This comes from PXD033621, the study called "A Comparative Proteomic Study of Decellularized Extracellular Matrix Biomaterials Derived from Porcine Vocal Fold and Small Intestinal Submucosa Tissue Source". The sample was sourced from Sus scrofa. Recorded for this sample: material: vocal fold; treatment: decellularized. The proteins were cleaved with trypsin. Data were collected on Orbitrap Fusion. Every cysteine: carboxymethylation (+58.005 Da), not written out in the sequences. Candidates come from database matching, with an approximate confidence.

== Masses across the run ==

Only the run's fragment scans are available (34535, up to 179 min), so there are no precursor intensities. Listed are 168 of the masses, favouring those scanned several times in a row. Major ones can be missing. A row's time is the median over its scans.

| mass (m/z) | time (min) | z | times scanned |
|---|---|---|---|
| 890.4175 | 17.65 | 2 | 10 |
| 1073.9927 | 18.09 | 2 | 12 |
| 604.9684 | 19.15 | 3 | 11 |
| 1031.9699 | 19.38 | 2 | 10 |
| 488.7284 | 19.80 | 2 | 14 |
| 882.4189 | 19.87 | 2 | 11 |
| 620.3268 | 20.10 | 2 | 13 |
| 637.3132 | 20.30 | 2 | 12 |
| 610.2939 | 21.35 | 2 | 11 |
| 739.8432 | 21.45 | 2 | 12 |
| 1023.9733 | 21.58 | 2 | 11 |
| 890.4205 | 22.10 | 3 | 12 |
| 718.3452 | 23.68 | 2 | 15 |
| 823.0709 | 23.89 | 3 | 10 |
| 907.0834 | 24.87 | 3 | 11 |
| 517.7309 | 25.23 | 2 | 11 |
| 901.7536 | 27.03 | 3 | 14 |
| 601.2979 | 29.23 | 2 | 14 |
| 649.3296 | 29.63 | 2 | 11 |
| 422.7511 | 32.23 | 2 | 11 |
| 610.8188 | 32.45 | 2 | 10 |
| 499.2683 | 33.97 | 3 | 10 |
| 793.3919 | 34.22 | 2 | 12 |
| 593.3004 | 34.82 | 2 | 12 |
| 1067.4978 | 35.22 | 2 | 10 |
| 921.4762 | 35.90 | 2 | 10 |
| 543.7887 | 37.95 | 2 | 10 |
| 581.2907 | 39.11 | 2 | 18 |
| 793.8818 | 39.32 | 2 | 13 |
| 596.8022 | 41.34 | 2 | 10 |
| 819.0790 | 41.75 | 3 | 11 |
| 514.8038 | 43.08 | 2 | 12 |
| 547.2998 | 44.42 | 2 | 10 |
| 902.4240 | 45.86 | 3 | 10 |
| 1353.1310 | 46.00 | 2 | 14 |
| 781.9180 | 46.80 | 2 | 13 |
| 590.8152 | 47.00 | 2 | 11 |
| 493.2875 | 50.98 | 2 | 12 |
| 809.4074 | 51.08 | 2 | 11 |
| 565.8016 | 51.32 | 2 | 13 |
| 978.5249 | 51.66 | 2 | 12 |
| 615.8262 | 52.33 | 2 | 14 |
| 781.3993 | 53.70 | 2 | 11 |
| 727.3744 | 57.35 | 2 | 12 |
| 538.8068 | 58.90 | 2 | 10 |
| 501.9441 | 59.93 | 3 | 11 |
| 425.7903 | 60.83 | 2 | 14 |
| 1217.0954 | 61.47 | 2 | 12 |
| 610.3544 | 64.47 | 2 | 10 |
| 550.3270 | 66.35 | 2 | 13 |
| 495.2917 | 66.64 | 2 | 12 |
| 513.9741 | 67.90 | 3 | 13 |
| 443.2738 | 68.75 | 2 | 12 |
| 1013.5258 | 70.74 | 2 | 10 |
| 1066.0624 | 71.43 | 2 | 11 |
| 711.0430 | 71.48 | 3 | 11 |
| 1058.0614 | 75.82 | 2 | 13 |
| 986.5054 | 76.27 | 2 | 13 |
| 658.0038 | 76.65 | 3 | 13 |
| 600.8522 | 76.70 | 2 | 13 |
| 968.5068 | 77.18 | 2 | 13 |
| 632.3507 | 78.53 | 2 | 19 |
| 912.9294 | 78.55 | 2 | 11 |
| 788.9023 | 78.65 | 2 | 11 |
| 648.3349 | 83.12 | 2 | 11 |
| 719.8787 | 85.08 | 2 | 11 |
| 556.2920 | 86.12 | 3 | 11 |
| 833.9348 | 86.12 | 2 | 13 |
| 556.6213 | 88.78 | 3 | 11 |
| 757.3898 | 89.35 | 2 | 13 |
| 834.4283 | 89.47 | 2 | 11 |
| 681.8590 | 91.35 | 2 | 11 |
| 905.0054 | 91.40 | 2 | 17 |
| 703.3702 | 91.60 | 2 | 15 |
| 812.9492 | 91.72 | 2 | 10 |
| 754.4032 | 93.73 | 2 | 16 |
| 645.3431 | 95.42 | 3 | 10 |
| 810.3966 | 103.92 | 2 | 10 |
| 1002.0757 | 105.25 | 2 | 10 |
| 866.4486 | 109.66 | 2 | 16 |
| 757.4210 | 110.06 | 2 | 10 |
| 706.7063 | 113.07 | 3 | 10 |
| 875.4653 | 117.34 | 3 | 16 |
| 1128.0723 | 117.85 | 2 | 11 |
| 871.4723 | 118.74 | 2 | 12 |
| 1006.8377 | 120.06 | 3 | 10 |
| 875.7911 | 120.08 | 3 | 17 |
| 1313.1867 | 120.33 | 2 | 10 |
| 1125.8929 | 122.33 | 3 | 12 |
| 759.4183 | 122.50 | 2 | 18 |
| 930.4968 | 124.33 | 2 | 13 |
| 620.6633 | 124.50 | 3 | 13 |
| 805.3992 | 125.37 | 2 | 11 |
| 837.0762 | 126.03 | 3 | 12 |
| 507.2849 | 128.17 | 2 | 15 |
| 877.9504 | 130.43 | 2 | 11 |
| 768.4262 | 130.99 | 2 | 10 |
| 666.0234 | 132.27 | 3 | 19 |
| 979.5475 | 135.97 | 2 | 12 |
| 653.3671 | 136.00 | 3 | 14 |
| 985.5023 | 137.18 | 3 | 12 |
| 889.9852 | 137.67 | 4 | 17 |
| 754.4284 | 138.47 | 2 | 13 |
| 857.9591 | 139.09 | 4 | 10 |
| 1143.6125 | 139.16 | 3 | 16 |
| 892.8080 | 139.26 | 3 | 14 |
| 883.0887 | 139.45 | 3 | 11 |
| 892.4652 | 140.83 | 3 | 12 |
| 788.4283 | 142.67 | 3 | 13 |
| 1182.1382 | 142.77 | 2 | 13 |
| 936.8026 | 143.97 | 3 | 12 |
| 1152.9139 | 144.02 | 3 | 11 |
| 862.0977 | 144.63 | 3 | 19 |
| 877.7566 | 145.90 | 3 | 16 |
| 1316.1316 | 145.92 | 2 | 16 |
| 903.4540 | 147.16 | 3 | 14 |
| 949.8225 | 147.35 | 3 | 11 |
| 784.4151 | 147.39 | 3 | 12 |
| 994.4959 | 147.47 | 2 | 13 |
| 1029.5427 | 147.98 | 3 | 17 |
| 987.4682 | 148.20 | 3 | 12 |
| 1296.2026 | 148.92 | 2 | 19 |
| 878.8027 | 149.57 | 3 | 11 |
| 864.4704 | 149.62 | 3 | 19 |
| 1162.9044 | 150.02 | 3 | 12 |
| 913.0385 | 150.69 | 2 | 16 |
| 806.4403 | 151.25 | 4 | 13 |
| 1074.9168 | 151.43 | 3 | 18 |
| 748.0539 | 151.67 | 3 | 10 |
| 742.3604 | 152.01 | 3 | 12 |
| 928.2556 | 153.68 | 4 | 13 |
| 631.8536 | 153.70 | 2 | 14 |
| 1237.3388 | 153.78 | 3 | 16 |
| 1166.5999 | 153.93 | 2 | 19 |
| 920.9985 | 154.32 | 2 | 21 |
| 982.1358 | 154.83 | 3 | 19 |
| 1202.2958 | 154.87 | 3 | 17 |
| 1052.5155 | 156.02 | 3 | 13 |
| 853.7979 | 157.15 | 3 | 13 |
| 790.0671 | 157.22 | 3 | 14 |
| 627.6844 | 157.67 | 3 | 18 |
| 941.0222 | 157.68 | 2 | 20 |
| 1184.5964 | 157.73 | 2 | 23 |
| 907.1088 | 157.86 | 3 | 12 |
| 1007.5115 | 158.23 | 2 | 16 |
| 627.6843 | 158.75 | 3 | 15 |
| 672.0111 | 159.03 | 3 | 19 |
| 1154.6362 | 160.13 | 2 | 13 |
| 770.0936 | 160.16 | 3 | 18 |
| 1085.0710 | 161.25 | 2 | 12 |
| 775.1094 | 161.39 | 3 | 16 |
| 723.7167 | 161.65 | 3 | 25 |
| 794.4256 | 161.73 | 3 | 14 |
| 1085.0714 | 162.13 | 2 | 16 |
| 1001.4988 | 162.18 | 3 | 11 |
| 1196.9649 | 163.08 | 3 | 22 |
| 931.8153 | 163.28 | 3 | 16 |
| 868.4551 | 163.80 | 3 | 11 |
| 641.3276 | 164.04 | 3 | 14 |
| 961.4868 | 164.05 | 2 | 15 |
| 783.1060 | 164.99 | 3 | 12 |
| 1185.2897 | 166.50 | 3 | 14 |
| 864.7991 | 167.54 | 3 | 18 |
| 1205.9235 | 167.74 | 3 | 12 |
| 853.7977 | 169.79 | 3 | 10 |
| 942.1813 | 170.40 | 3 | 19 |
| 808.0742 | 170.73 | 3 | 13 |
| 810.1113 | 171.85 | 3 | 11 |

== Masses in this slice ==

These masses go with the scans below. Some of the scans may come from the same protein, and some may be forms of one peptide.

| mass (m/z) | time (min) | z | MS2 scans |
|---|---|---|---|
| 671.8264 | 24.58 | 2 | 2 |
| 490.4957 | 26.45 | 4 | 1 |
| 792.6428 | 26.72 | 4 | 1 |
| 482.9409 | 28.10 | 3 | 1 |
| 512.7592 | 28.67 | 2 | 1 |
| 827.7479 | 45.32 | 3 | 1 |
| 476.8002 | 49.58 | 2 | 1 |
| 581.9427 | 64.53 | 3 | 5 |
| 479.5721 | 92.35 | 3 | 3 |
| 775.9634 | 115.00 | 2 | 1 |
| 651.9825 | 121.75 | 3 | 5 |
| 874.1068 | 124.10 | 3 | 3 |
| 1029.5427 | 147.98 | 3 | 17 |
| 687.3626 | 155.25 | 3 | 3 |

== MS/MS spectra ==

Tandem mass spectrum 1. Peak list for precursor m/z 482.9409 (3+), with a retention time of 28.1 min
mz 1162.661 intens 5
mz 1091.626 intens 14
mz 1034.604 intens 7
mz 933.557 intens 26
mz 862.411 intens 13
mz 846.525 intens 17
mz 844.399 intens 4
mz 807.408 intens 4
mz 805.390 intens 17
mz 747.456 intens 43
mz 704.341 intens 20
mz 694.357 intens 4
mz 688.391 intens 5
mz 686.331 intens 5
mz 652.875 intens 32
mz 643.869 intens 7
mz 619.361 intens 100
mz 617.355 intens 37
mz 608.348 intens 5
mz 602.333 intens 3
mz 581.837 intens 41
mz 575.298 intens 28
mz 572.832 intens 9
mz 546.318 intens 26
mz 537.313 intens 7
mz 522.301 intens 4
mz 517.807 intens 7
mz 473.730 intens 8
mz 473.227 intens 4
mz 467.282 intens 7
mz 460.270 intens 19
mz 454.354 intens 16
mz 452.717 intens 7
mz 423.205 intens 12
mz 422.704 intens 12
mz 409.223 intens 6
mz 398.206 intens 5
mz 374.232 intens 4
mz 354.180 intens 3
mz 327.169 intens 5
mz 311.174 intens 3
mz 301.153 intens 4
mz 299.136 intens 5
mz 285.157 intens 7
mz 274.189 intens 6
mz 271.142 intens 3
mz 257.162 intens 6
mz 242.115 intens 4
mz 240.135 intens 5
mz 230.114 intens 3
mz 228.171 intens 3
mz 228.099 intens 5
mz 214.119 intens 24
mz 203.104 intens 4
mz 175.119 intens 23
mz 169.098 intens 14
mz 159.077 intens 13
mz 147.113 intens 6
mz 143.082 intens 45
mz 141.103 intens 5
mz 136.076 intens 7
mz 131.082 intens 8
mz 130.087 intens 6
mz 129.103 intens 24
Peptide: AAAAAGTSVKPIFSR (0.99)
Explained peaks: 131.082 (internal GT-CO), 143.082 (b2), 159.077 (internal GT), 175.119 (y1), 214.119 (b3), 228.171 (internal VK), 230.114 (internal AGT), 257.162 (a4), 271.142 (internal AAAG), 285.157 (b4), 301.153 (internal AAGT), 374.232 (y6++), 409.223 (y3), 467.282 (y8++), 517.807 (y9++), 522.301 (y4), 537.313 (y10-H2O++), 546.318 (y10++), 572.832 (y11-H2O++), 581.837 (y11++), 602.333 (y5-NH3), 608.348 (y12-H2O++), 617.355 (y12++), 619.361 (y5), 643.869 (y13-H2O++), 652.875 (y13++), 688.391 (y14++), 747.456 (y6), 846.525 (y7), 933.557 (y8), 1034.604 (y9), 1091.626 (y10), 1162.661 (y11)

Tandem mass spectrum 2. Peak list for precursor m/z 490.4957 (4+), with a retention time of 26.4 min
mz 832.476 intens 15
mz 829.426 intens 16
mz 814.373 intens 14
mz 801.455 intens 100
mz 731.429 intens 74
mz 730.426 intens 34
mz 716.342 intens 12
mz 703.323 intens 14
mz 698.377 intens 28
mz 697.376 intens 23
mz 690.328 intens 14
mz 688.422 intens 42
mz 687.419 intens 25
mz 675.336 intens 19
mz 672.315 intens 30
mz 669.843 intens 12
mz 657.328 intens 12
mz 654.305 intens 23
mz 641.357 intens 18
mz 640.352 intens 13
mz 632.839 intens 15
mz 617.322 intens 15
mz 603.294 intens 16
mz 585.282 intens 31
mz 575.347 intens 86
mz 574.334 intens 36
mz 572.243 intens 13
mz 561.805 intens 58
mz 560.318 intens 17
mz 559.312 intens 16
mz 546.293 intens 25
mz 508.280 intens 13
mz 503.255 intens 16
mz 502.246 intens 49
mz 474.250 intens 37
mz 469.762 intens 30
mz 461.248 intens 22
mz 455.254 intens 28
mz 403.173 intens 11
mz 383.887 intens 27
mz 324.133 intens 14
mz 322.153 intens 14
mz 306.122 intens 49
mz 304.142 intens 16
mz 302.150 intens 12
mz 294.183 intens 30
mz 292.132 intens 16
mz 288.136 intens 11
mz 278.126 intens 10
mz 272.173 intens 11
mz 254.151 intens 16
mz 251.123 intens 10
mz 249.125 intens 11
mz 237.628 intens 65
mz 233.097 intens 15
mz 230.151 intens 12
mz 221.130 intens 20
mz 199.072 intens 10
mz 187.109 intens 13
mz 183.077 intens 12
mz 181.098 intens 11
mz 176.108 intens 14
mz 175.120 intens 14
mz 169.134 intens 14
Peptide: EGHPVTSEPSHPEPAIFK (0.90)
Explained peaks: 294.183 (y2), 302.150 (b6-H2O++), 304.142 (internal PSH-H2O), 306.122 (b3-H2O), 322.153 (internal PSH), 324.133 (b3), 403.173 (b4-H2O), 461.248 (y8-NH3++), 469.762 (y8++), 502.246 (b5-H2O), 508.280 (internal PEPAI), 561.805 (y10++), 603.294 (b6-H2O), 617.322 (y11-H2O++), 669.843 (y12++), 690.328 (b7-H2O), 801.455 (y7)

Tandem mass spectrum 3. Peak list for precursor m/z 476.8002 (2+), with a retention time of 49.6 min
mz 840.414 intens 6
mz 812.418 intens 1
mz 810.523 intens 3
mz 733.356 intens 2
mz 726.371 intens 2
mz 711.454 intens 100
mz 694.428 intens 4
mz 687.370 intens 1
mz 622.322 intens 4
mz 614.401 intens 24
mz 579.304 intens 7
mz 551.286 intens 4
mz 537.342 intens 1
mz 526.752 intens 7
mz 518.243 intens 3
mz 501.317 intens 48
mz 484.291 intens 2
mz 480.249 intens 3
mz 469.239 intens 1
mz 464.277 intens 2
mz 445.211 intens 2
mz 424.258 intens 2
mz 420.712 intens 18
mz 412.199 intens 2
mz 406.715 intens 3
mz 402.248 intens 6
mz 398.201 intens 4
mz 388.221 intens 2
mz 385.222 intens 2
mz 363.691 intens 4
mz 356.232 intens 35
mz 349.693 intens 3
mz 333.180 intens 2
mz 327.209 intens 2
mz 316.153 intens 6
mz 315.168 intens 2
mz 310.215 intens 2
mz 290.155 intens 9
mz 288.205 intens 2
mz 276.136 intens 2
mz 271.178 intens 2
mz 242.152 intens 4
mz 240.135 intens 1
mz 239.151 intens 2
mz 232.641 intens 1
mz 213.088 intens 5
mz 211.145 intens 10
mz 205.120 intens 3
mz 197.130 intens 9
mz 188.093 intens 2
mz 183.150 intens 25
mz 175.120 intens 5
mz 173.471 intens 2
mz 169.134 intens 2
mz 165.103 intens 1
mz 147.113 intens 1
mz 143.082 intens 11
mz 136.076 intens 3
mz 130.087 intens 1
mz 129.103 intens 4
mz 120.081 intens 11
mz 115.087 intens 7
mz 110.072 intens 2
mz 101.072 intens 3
Peptide: AAVPIVNLR (0.99)
Explained peaks: 115.087 (a2), 143.082 (b2), 169.134 (internal VP-CO), 175.120 (y1), 183.150 (internal PI-CO), 197.130 (internal VP), 211.145 (internal PI), 242.152 (b3), 271.178 (y2-NH3), 288.205 (y2), 310.215 (internal VPI), 356.232 (y6++), 385.222 (y3-NH3), 402.248 (y3), 424.258 (internal PIVN), 484.291 (y4-NH3), 501.317 (y4), 537.342 (internal PIVNL), 614.401 (y5), 694.428 (y6-NH3), 711.454 (y6), 810.523 (y7)

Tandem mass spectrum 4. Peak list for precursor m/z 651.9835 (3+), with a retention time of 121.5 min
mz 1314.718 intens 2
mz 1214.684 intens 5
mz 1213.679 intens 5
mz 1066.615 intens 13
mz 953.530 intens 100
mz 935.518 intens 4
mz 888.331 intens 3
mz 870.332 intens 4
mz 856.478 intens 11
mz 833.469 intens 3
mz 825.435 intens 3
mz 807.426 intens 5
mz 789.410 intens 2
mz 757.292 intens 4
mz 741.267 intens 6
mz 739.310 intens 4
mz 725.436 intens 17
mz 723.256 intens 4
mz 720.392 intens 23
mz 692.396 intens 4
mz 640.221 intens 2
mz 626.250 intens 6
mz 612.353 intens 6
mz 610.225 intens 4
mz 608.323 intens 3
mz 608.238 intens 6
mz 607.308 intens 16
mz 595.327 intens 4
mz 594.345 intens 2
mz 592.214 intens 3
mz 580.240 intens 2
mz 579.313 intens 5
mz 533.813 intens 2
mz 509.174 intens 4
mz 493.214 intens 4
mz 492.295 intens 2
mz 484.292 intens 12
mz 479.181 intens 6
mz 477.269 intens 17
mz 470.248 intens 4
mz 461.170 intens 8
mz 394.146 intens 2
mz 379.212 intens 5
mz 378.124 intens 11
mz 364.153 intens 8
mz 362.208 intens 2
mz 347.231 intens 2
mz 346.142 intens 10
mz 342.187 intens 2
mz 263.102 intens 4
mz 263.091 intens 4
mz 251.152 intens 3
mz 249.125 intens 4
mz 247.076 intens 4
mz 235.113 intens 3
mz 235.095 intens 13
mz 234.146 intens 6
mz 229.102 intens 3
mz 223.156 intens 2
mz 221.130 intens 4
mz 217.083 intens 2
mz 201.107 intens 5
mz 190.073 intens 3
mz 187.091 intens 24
Peptide: MMDFDTFLPMLQHISK (0.99)
Explained peaks: 201.107 (internal PM-CO), 217.083 (internal DT), 221.130 (internal TF-CO), 223.156 (internal HI-CO), 229.102 (internal PM), 234.146 (y2), 235.095 (a2), 247.076 (internal MD), 249.125 (internal TF), 251.152 (internal HI), 263.091 (b2), 342.187 (internal LPM), 346.142 (internal FDT-H2O), 347.231 (y3), 362.208 (internal TFL), 364.153 (internal FDT), 378.124 (b3), 379.212 (internal LQH), 394.146 (internal MDF), 470.248 (internal PMLQ), 477.269 (y8++), 479.181 (internal DFDT), 484.292 (y4), 492.295 (internal LQHI), 509.174 (internal MDFD), 533.813 (y9++), 594.345 (y5-H2O), 595.327 (y5-NH3), 607.308 (internal PMLQH), 612.353 (y5), 640.221 (b5), 720.392 (internal PMLQHI), 723.256 (b6-H2O), 725.436 (y6), 741.267 (b6), 856.478 (y7), 870.332 (b7-H2O), 888.331 (b7), 935.518 (y8-H2O), 953.530 (y8), 1066.615 (y9), 1213.679 (y10), 1214.684 (y10 iso1), 1314.718 (y11)

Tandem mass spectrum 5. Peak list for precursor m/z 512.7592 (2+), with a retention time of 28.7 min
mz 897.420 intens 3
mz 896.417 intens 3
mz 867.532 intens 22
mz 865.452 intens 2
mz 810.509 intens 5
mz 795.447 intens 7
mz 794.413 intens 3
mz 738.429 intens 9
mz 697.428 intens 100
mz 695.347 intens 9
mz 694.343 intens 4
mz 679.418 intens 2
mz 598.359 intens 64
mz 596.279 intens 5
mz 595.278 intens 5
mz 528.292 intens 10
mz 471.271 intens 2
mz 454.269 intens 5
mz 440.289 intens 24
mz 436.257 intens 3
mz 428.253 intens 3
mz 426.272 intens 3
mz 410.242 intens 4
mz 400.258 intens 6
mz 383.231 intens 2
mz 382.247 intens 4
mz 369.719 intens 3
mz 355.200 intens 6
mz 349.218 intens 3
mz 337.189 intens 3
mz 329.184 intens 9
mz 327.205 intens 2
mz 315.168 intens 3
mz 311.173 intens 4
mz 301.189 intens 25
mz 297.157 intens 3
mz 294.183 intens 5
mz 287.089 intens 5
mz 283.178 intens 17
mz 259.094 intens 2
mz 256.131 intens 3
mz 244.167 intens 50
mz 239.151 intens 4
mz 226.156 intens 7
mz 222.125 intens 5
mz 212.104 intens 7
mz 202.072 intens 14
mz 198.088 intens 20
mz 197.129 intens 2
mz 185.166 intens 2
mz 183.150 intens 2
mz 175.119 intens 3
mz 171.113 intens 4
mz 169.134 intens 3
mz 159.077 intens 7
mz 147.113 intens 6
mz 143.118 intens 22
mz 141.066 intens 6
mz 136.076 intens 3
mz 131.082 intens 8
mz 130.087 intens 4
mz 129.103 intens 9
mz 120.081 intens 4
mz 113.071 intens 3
Peptide: KDAETWFK (0.90)
Explained peaks: 120.081 (Imm-F), 129.103 (y1-H2O), 130.087 (y1-NH3), 147.113 (y1), 294.183 (y2), 297.157 (b3-H2O), 315.168 (b3), 896.417 (y7), 897.420 (y7 iso1)
Further peaks fit a co-eluting peptide: GTGIVSAPVPK, 2+, precursor 513.30. Ions: 159.077 (b2), 244.167 (y2), 329.184 (b4), 428.253 (b5), 440.289 (y4), 598.359 (y6), 697.428 (y7), 810.509 (y8), 867.532 (y9)

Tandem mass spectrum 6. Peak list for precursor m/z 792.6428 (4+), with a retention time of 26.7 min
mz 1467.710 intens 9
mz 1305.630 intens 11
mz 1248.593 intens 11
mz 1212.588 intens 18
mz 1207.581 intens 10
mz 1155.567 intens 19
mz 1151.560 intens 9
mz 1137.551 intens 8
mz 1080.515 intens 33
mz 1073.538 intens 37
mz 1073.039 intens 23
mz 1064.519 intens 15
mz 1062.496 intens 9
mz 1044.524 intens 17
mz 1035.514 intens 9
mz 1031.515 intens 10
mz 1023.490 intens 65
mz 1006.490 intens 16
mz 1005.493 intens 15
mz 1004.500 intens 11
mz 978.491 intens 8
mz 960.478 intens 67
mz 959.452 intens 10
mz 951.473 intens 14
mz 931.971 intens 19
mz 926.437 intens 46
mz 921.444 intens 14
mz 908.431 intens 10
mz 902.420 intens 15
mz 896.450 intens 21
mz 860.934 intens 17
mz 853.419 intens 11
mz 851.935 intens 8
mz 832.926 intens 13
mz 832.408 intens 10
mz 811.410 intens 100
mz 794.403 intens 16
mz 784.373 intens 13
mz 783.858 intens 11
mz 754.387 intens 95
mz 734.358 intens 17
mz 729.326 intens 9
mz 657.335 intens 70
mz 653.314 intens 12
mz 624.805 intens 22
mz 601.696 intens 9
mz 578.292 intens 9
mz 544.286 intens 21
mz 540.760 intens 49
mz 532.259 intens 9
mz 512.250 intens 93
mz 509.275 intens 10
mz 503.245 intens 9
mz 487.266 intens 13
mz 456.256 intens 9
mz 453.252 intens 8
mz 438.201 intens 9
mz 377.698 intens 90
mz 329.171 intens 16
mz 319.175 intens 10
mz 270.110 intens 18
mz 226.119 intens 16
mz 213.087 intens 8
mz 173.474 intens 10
Peptide: unassigned

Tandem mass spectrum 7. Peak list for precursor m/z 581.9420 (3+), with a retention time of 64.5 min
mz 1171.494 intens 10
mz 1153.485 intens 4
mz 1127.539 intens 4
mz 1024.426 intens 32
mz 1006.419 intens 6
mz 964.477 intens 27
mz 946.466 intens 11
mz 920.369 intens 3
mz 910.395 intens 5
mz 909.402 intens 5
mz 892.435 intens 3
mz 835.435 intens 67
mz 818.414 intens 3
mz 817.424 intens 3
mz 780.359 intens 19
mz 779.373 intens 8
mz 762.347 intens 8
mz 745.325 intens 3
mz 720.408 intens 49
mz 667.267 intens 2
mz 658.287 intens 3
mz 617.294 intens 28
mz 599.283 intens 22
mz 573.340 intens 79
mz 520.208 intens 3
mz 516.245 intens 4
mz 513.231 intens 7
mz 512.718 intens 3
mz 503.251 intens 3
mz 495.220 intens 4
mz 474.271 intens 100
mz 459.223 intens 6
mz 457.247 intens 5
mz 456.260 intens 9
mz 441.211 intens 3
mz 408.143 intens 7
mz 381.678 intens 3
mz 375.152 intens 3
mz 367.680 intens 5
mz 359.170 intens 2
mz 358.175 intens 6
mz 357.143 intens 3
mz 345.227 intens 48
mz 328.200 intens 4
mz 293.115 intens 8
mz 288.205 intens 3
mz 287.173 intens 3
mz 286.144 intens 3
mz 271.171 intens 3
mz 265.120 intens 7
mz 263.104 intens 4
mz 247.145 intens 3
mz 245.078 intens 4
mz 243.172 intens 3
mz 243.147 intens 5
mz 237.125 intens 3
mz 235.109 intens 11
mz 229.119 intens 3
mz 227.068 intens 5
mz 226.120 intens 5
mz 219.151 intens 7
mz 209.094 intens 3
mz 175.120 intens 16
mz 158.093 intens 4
Peptide: NKDTGTYEDFVEGLR (0.99)
Explained peaks: 158.093 (y1-NH3), 175.120 (y1), 219.151 (internal FV-CO), 226.120 (b2-NH3), 227.068 (internal ED-H2O), 229.119 (internal VE), 235.109 (internal DF-CO), 237.125 (internal TY-CO), 243.147 (b2), 245.078 (internal ED), 247.145 (internal FV), 263.104 (internal DF), 265.120 (internal TY), 286.144 (internal VEG), 287.173 (y5++), 288.205 (y2), 293.115 (internal YE), 328.200 (y3-NH3), 345.227 (y3), 358.175 (b3), 375.152 (internal DTGT), 381.678 (b7-H2O++), 408.143 (internal YED), 441.211 (b4-H2O), 456.260 (y4-H2O), 457.247 (y4-NH3), 459.223 (b4), 474.271 (y4), 512.718 (b9++), 516.245 (b5), 573.340 (y5), 599.283 (b6-H2O), 617.294 (b6), 720.408 (y6), 762.347 (b7-H2O), 780.359 (b7), 817.424 (y7-H2O), 818.414 (y7-NH3), 835.435 (y7), 909.402 (b8), 946.466 (y8-H2O), 964.477 (y8), 1006.419 (b9-H2O), 1024.426 (b9), 1127.539 (y9), 1153.485 (b10-H2O), 1171.494 (b10)

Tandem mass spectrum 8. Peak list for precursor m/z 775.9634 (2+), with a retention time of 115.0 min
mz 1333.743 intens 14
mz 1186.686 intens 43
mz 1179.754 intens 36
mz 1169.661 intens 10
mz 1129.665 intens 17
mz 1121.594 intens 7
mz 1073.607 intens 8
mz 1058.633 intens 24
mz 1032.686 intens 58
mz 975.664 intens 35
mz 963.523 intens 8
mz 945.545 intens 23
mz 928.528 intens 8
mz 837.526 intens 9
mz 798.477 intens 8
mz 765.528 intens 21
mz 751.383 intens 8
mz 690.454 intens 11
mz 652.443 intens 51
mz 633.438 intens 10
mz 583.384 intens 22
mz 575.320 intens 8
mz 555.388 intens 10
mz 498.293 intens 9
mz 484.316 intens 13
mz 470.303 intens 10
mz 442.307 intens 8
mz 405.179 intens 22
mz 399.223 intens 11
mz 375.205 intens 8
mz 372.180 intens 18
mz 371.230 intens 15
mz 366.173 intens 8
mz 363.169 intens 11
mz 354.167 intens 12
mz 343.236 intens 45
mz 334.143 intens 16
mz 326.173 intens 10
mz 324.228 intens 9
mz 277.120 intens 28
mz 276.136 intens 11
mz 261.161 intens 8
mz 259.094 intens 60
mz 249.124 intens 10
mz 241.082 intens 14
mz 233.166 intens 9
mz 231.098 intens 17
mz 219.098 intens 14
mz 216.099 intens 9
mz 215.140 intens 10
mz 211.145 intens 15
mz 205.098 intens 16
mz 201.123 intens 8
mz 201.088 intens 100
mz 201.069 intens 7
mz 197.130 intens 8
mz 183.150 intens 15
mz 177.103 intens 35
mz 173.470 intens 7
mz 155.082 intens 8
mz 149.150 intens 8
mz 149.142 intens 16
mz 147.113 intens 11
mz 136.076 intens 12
Peptide: EEIFGPILPIVPVK (0.99)
Explained peaks: 147.113 (y1), 231.098 (a2), 241.082 (b2-H2O), 259.094 (b2), 324.228 (internal PIL), 343.236 (y3), 354.167 (b3-H2O), 372.180 (b3), 442.307 (y4), 555.388 (y5), 633.438 (internal PILPIV), 652.443 (y6), 765.528 (y7), 975.664 (y9), 1032.686 (y10), 1179.754 (y11)
Further peaks fit a co-eluting peptide: LKEIVTNFLAGFEA, 2+, precursor 776.42. Ions: 219.098 (y2), 371.230 (b3), 484.316 (b4), 583.384 (b5), 798.477 (b7), 945.545 (b8), 1058.633 (b9), 1129.665 (b10), 1186.686 (b11)

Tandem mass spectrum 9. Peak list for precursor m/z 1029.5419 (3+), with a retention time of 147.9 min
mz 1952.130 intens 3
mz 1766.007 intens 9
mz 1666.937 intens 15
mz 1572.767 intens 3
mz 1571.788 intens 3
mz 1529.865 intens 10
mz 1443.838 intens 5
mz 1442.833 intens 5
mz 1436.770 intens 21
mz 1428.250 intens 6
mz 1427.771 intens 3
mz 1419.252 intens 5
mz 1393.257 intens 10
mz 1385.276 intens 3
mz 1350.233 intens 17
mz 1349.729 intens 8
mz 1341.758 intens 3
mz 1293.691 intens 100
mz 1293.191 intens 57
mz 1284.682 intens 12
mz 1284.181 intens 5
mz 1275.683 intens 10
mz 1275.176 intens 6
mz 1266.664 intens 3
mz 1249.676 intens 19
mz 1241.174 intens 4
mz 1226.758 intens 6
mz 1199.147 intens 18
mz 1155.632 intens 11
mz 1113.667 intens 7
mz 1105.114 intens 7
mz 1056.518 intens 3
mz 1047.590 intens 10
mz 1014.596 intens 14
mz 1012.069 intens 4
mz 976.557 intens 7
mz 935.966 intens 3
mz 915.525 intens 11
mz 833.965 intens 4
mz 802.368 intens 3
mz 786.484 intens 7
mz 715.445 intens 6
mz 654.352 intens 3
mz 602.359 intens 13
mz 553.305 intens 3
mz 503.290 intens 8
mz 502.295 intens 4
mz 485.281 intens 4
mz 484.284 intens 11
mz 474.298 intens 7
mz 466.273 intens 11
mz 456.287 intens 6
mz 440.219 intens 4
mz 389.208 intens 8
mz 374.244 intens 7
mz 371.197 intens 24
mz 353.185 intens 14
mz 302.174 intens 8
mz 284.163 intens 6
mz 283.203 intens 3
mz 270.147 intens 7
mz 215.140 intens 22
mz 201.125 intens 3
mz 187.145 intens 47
Peptide: TLSSISTSTDAASVVHSTDLVVEAIVENLK (0.99)
Explained peaks: 187.145 (a2), 201.125 (internal LS), 215.140 (b2), 284.163 (b3-H2O), 302.174 (b3), 371.197 (b4-H2O), 374.244 (y3), 389.208 (b4), 474.298 (a5), 484.284 (b5-H2O), 485.281 (y4-H2O), 502.295 (b5), 503.290 (y4), 602.359 (y5), 715.445 (y6), 786.484 (y7), 833.965 (y15++), 915.525 (y8), 976.557 (y18++), 1012.069 (y19++), 1014.596 (y9), 1047.590 (y20++), 1105.114 (y21++), 1113.667 (y10), 1155.632 (y22++), 1199.147 (y23++), 1226.758 (y11), 1249.676 (y24++), 1284.181 (y25-H2O++), 1284.682 (y25-NH3++), 1293.191 (y25++), 1293.691 (y25++ iso1), 1349.729 (y26++), 1350.233 (y26++ iso1), 1393.257 (y27++), 1427.771 (y28-H2O++), 1428.250 (y28-NH3++), 1436.770 (y28++), 1442.833 (y13), 1443.838 (y13 iso1), 1529.865 (y14), 1666.937 (y15), 1766.007 (y16)

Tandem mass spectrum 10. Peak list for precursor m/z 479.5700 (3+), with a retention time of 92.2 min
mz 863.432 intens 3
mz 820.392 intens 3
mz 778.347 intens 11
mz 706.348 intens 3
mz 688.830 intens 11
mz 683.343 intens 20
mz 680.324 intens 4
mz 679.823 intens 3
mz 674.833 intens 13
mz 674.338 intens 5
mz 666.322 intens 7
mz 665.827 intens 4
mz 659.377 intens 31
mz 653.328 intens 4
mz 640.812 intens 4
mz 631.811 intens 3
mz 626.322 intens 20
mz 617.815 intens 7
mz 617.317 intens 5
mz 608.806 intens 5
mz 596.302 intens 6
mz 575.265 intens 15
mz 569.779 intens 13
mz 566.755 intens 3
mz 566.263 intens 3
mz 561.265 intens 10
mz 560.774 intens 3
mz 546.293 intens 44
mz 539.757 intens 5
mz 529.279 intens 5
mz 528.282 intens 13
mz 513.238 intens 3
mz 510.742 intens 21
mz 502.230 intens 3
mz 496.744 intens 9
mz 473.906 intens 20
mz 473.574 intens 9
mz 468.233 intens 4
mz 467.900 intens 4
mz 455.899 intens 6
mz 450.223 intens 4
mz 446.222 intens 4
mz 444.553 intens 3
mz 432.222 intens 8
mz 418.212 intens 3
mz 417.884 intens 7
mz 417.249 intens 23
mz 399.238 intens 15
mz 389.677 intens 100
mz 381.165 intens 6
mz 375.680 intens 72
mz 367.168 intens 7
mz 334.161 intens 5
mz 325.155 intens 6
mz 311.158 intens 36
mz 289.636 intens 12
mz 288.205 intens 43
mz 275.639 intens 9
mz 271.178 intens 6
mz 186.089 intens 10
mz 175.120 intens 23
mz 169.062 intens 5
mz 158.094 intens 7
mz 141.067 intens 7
Peptide: SWSGRITCAELR (0.99)
Explained peaks: 158.094 (y1-NH3), 175.120 (y1), 271.178 (y2-NH3), 288.205 (y2), 325.155 (y5++), 367.168 (y6-NH3++), 375.680 (y6++), 399.238 (y3-H2O), 417.249 (y3), 432.222 (y7++), 473.574 (precursor-H2O+++), 863.432 (y7)

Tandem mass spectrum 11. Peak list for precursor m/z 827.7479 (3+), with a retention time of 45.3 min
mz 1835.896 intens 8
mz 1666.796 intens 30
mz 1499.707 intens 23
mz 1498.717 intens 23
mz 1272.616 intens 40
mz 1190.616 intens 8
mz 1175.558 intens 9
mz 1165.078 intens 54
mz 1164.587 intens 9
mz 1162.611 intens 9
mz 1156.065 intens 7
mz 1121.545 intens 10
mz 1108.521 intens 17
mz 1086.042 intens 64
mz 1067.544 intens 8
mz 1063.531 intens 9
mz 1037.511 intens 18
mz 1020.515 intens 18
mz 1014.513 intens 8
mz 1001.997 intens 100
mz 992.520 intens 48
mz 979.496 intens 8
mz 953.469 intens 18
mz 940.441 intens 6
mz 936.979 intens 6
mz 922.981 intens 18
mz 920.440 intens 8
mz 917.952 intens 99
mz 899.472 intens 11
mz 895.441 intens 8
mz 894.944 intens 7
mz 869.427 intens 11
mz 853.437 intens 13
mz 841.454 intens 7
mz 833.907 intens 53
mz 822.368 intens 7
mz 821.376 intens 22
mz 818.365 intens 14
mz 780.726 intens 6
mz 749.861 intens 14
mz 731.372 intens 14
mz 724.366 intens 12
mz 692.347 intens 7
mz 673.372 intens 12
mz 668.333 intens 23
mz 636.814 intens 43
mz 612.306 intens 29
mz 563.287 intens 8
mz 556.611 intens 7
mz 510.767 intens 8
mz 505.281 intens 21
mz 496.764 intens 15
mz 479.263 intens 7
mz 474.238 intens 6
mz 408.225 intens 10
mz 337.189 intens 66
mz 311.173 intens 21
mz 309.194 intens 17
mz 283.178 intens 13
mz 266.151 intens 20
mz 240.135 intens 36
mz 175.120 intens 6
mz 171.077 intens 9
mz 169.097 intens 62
Peptide: AAPAPAPAPAPAPEPPKEPEFDAS[Formyl]K (0.80)
Explained peaks: 169.097 (internal AP), 240.135 (b3), 266.151 (internal PAP), 283.178 (a4), 311.173 (b4), 337.189 (internal APAP), 408.225 (b5), 479.263 (b6), 505.281 (internal PAPAPA), 563.287 (internal PAPAPE), 636.814 (y11++), 749.861 (y13++), 821.376 (y7), 833.907 (y15++), 869.427 (y16++), 917.952 (y17++), 953.469 (y18++), 1001.997 (y19++), 1037.511 (y20++), 1086.042 (y21++), 1175.558 (y10), 1272.616 (y11), 1498.717 (y13), 1666.796 (y15)

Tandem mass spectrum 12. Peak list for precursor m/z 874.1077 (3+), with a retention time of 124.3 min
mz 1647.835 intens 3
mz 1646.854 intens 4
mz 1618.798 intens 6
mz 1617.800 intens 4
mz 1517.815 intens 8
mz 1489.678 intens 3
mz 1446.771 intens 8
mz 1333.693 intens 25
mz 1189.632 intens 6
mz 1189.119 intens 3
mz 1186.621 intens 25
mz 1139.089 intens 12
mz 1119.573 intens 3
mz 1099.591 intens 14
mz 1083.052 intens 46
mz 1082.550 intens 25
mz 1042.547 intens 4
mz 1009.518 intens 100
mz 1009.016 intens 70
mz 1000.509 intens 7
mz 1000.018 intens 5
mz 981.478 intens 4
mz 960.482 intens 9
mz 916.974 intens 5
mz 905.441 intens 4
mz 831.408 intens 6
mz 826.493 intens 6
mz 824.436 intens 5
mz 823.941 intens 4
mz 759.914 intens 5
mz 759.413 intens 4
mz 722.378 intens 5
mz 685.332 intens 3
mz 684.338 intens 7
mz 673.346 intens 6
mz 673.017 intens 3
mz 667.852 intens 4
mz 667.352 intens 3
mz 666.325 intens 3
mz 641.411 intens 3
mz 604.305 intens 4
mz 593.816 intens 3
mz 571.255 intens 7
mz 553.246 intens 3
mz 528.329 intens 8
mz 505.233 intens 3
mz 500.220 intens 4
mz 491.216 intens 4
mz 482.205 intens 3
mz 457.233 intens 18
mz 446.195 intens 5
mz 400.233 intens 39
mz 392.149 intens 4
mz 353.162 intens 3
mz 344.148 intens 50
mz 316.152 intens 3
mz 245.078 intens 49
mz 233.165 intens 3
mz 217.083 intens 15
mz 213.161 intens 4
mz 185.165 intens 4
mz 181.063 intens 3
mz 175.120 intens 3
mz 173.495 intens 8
Peptide: DEVLFPSWEALFSGSEGQLKPGAR (0.99)
Explained peaks: 175.120 (y1), 185.165 (internal VL-CO), 213.161 (internal VL), 217.083 (a2), 245.078 (b2), 316.152 (a3), 344.148 (b3), 400.233 (y4), 457.233 (b4), 500.220 (internal PSWE), 528.329 (y5), 571.255 (internal PSWEA), 593.816 (y12++), 604.305 (b5), 641.411 (y6), 667.352 (y13++), 667.852 (y13++ iso1), 684.338 (internal PSWEAL), 759.413 (y15++), 759.914 (y15++ iso1), 823.941 (y16++), 824.436 (y16++ iso1), 826.493 (y8), 916.974 (y17++), 960.482 (y18++), 1000.018 (y19-H2O++), 1000.509 (y19-NH3++), 1009.016 (y19++), 1009.518 (y19++ iso1), 1082.550 (y20++), 1083.052 (y20++ iso1), 1099.591 (y11), 1139.089 (y21++), 1186.621 (y12), 1333.693 (y13), 1446.771 (y14), 1517.815 (y15), 1646.854 (y16)

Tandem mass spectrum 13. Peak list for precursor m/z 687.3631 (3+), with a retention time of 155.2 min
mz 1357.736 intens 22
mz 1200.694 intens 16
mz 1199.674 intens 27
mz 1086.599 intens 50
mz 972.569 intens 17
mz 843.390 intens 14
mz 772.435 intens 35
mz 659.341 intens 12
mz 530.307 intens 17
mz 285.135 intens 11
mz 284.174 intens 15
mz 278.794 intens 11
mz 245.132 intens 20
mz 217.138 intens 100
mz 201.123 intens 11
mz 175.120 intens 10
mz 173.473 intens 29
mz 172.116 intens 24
Peptide: MLTDLESAINSLIEVFHK (0.99)
Explained peaks: 201.123 (internal SL), 217.138 (a2), 245.132 (b2), 284.174 (y2), 285.135 (internal FH), 530.307 (y4), 659.341 (y5), 772.435 (y6), 843.390 (b8-H2O), 972.569 (y8), 1086.599 (y9), 1199.674 (y10), 1357.736 (y12)

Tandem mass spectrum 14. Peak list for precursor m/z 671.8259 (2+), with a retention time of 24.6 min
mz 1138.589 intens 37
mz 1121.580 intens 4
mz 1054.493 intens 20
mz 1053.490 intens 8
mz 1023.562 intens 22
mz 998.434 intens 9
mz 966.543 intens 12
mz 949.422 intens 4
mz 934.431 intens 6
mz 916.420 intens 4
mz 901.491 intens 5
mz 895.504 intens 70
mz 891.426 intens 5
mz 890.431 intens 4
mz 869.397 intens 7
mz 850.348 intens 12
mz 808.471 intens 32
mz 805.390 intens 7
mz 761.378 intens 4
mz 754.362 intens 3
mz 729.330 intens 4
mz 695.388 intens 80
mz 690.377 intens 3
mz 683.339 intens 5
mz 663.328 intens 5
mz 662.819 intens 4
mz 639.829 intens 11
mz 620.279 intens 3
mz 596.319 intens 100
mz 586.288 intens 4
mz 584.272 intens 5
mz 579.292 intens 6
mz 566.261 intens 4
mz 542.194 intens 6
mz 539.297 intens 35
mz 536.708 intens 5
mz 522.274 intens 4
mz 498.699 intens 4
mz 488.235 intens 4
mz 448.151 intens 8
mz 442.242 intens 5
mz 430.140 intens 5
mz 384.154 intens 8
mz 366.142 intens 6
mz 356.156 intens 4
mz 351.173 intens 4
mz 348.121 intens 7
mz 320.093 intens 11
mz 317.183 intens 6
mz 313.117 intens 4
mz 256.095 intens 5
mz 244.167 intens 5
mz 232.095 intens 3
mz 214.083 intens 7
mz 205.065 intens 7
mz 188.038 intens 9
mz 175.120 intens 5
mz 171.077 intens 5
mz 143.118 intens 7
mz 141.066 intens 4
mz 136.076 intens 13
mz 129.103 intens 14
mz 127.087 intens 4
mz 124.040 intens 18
Peptide: GM[Oxidation]DGASIVGPP[Oxidation]GPR (0.70)
Explained peaks: 141.066 (b2-CH4SO), 171.077 (internal P[Oxidation]G), 175.120 (y1), 205.065 (b2), 256.095 (b3-CH4SO), 313.117 (b4-CH4SO), 320.093 (b3), 384.154 (b5-CH4SO), 430.140 (b5-H2O), 442.242 (y4), 448.151 (b5), 522.274 (y5-NH3), 539.297 (y5), 579.292 (y6-NH3), 584.272 (b7-CH4SO), 596.319 (y6), 639.829 (precursor-CH4SO++), 662.819 (precursor-H2O++), 683.339 (b8-CH4SO), 695.388 (y7), 729.330 (b8-H2O), 808.471 (y8), 895.504 (y9), 966.543 (y10), 1023.562 (y11), 1138.589 (y12)

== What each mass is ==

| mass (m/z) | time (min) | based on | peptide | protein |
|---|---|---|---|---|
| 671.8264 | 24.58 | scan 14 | GM[Oxidation]DGASIVGPP[Oxidation]GPR (uncertain) | Collagen alpha-1(XV) chain (A0A480RME8), if the peptide is right |
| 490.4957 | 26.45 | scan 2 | EGHPVTSEPSHPEPAIFK | TST |
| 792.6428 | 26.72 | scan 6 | unknown | - |
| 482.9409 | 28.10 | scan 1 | AAAAAGTSVKPIFSR | NADH dehydrogenase [ubiquinone] 1 alpha subcomplex subunit 6 (A0A8D0Z0K9) |
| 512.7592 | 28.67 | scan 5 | KDAETWFK | S100A8 |
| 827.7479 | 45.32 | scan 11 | AAPAPAPAPAPAPEPPKEPEFDAS[Formyl]K (uncertain) | MYL3, if the peptide is right |
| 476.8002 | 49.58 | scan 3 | AAVPIVNLR | Thrombospondin-like N-terminal domain-containing protein (A0A8D1IZY7) |
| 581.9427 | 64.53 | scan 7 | NKDTGTYEDFVEGLR | MYL3 |
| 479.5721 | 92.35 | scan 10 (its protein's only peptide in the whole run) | SWSGRITCAELR | Serine/threonine-protein phosphatase 2A regulatory subunit B'' subunit beta (A0A480MLD2) (rests on one peptide) |
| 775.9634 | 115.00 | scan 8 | EEIFGPILPIVPVK | Aldehyde dehydrogenase family 3 member A2 (A0A8D1AWL6) |
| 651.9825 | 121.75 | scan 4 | MMDFDTFLPMLQHISK | MYL3 |
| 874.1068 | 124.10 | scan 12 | DEVLFPSWEALFSGSEGQLKPGAR | Thrombospondin-like N-terminal domain-containing protein (A0A8D1IZY7) |
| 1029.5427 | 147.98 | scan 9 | TLSSISTSTDAASVVHSTDLVVEAIVENLK | HADH |
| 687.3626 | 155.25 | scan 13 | MLTDLESAINSLIEVFHK | S100A8 |

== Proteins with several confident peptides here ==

- Scans 3 and 12: 2 peptides of Thrombospondin-like N-terminal domain-containing protein (A0A8D1IZY7). These scans cover residues 1442-1474 of its 1559 residues.
- Scans 4 and 7: 2 peptides of Myosin light chain 3 (MYL3, A0A8D1E7N7). These scans cover residues 151-181 of its 238 residues. Scan 11 may belong here too.
- Scans 5 and 13: 2 peptides of Protein S100 (S100A8, C3S7K5). These scans cover residues 1-18 and 49-56 of its 89 residues.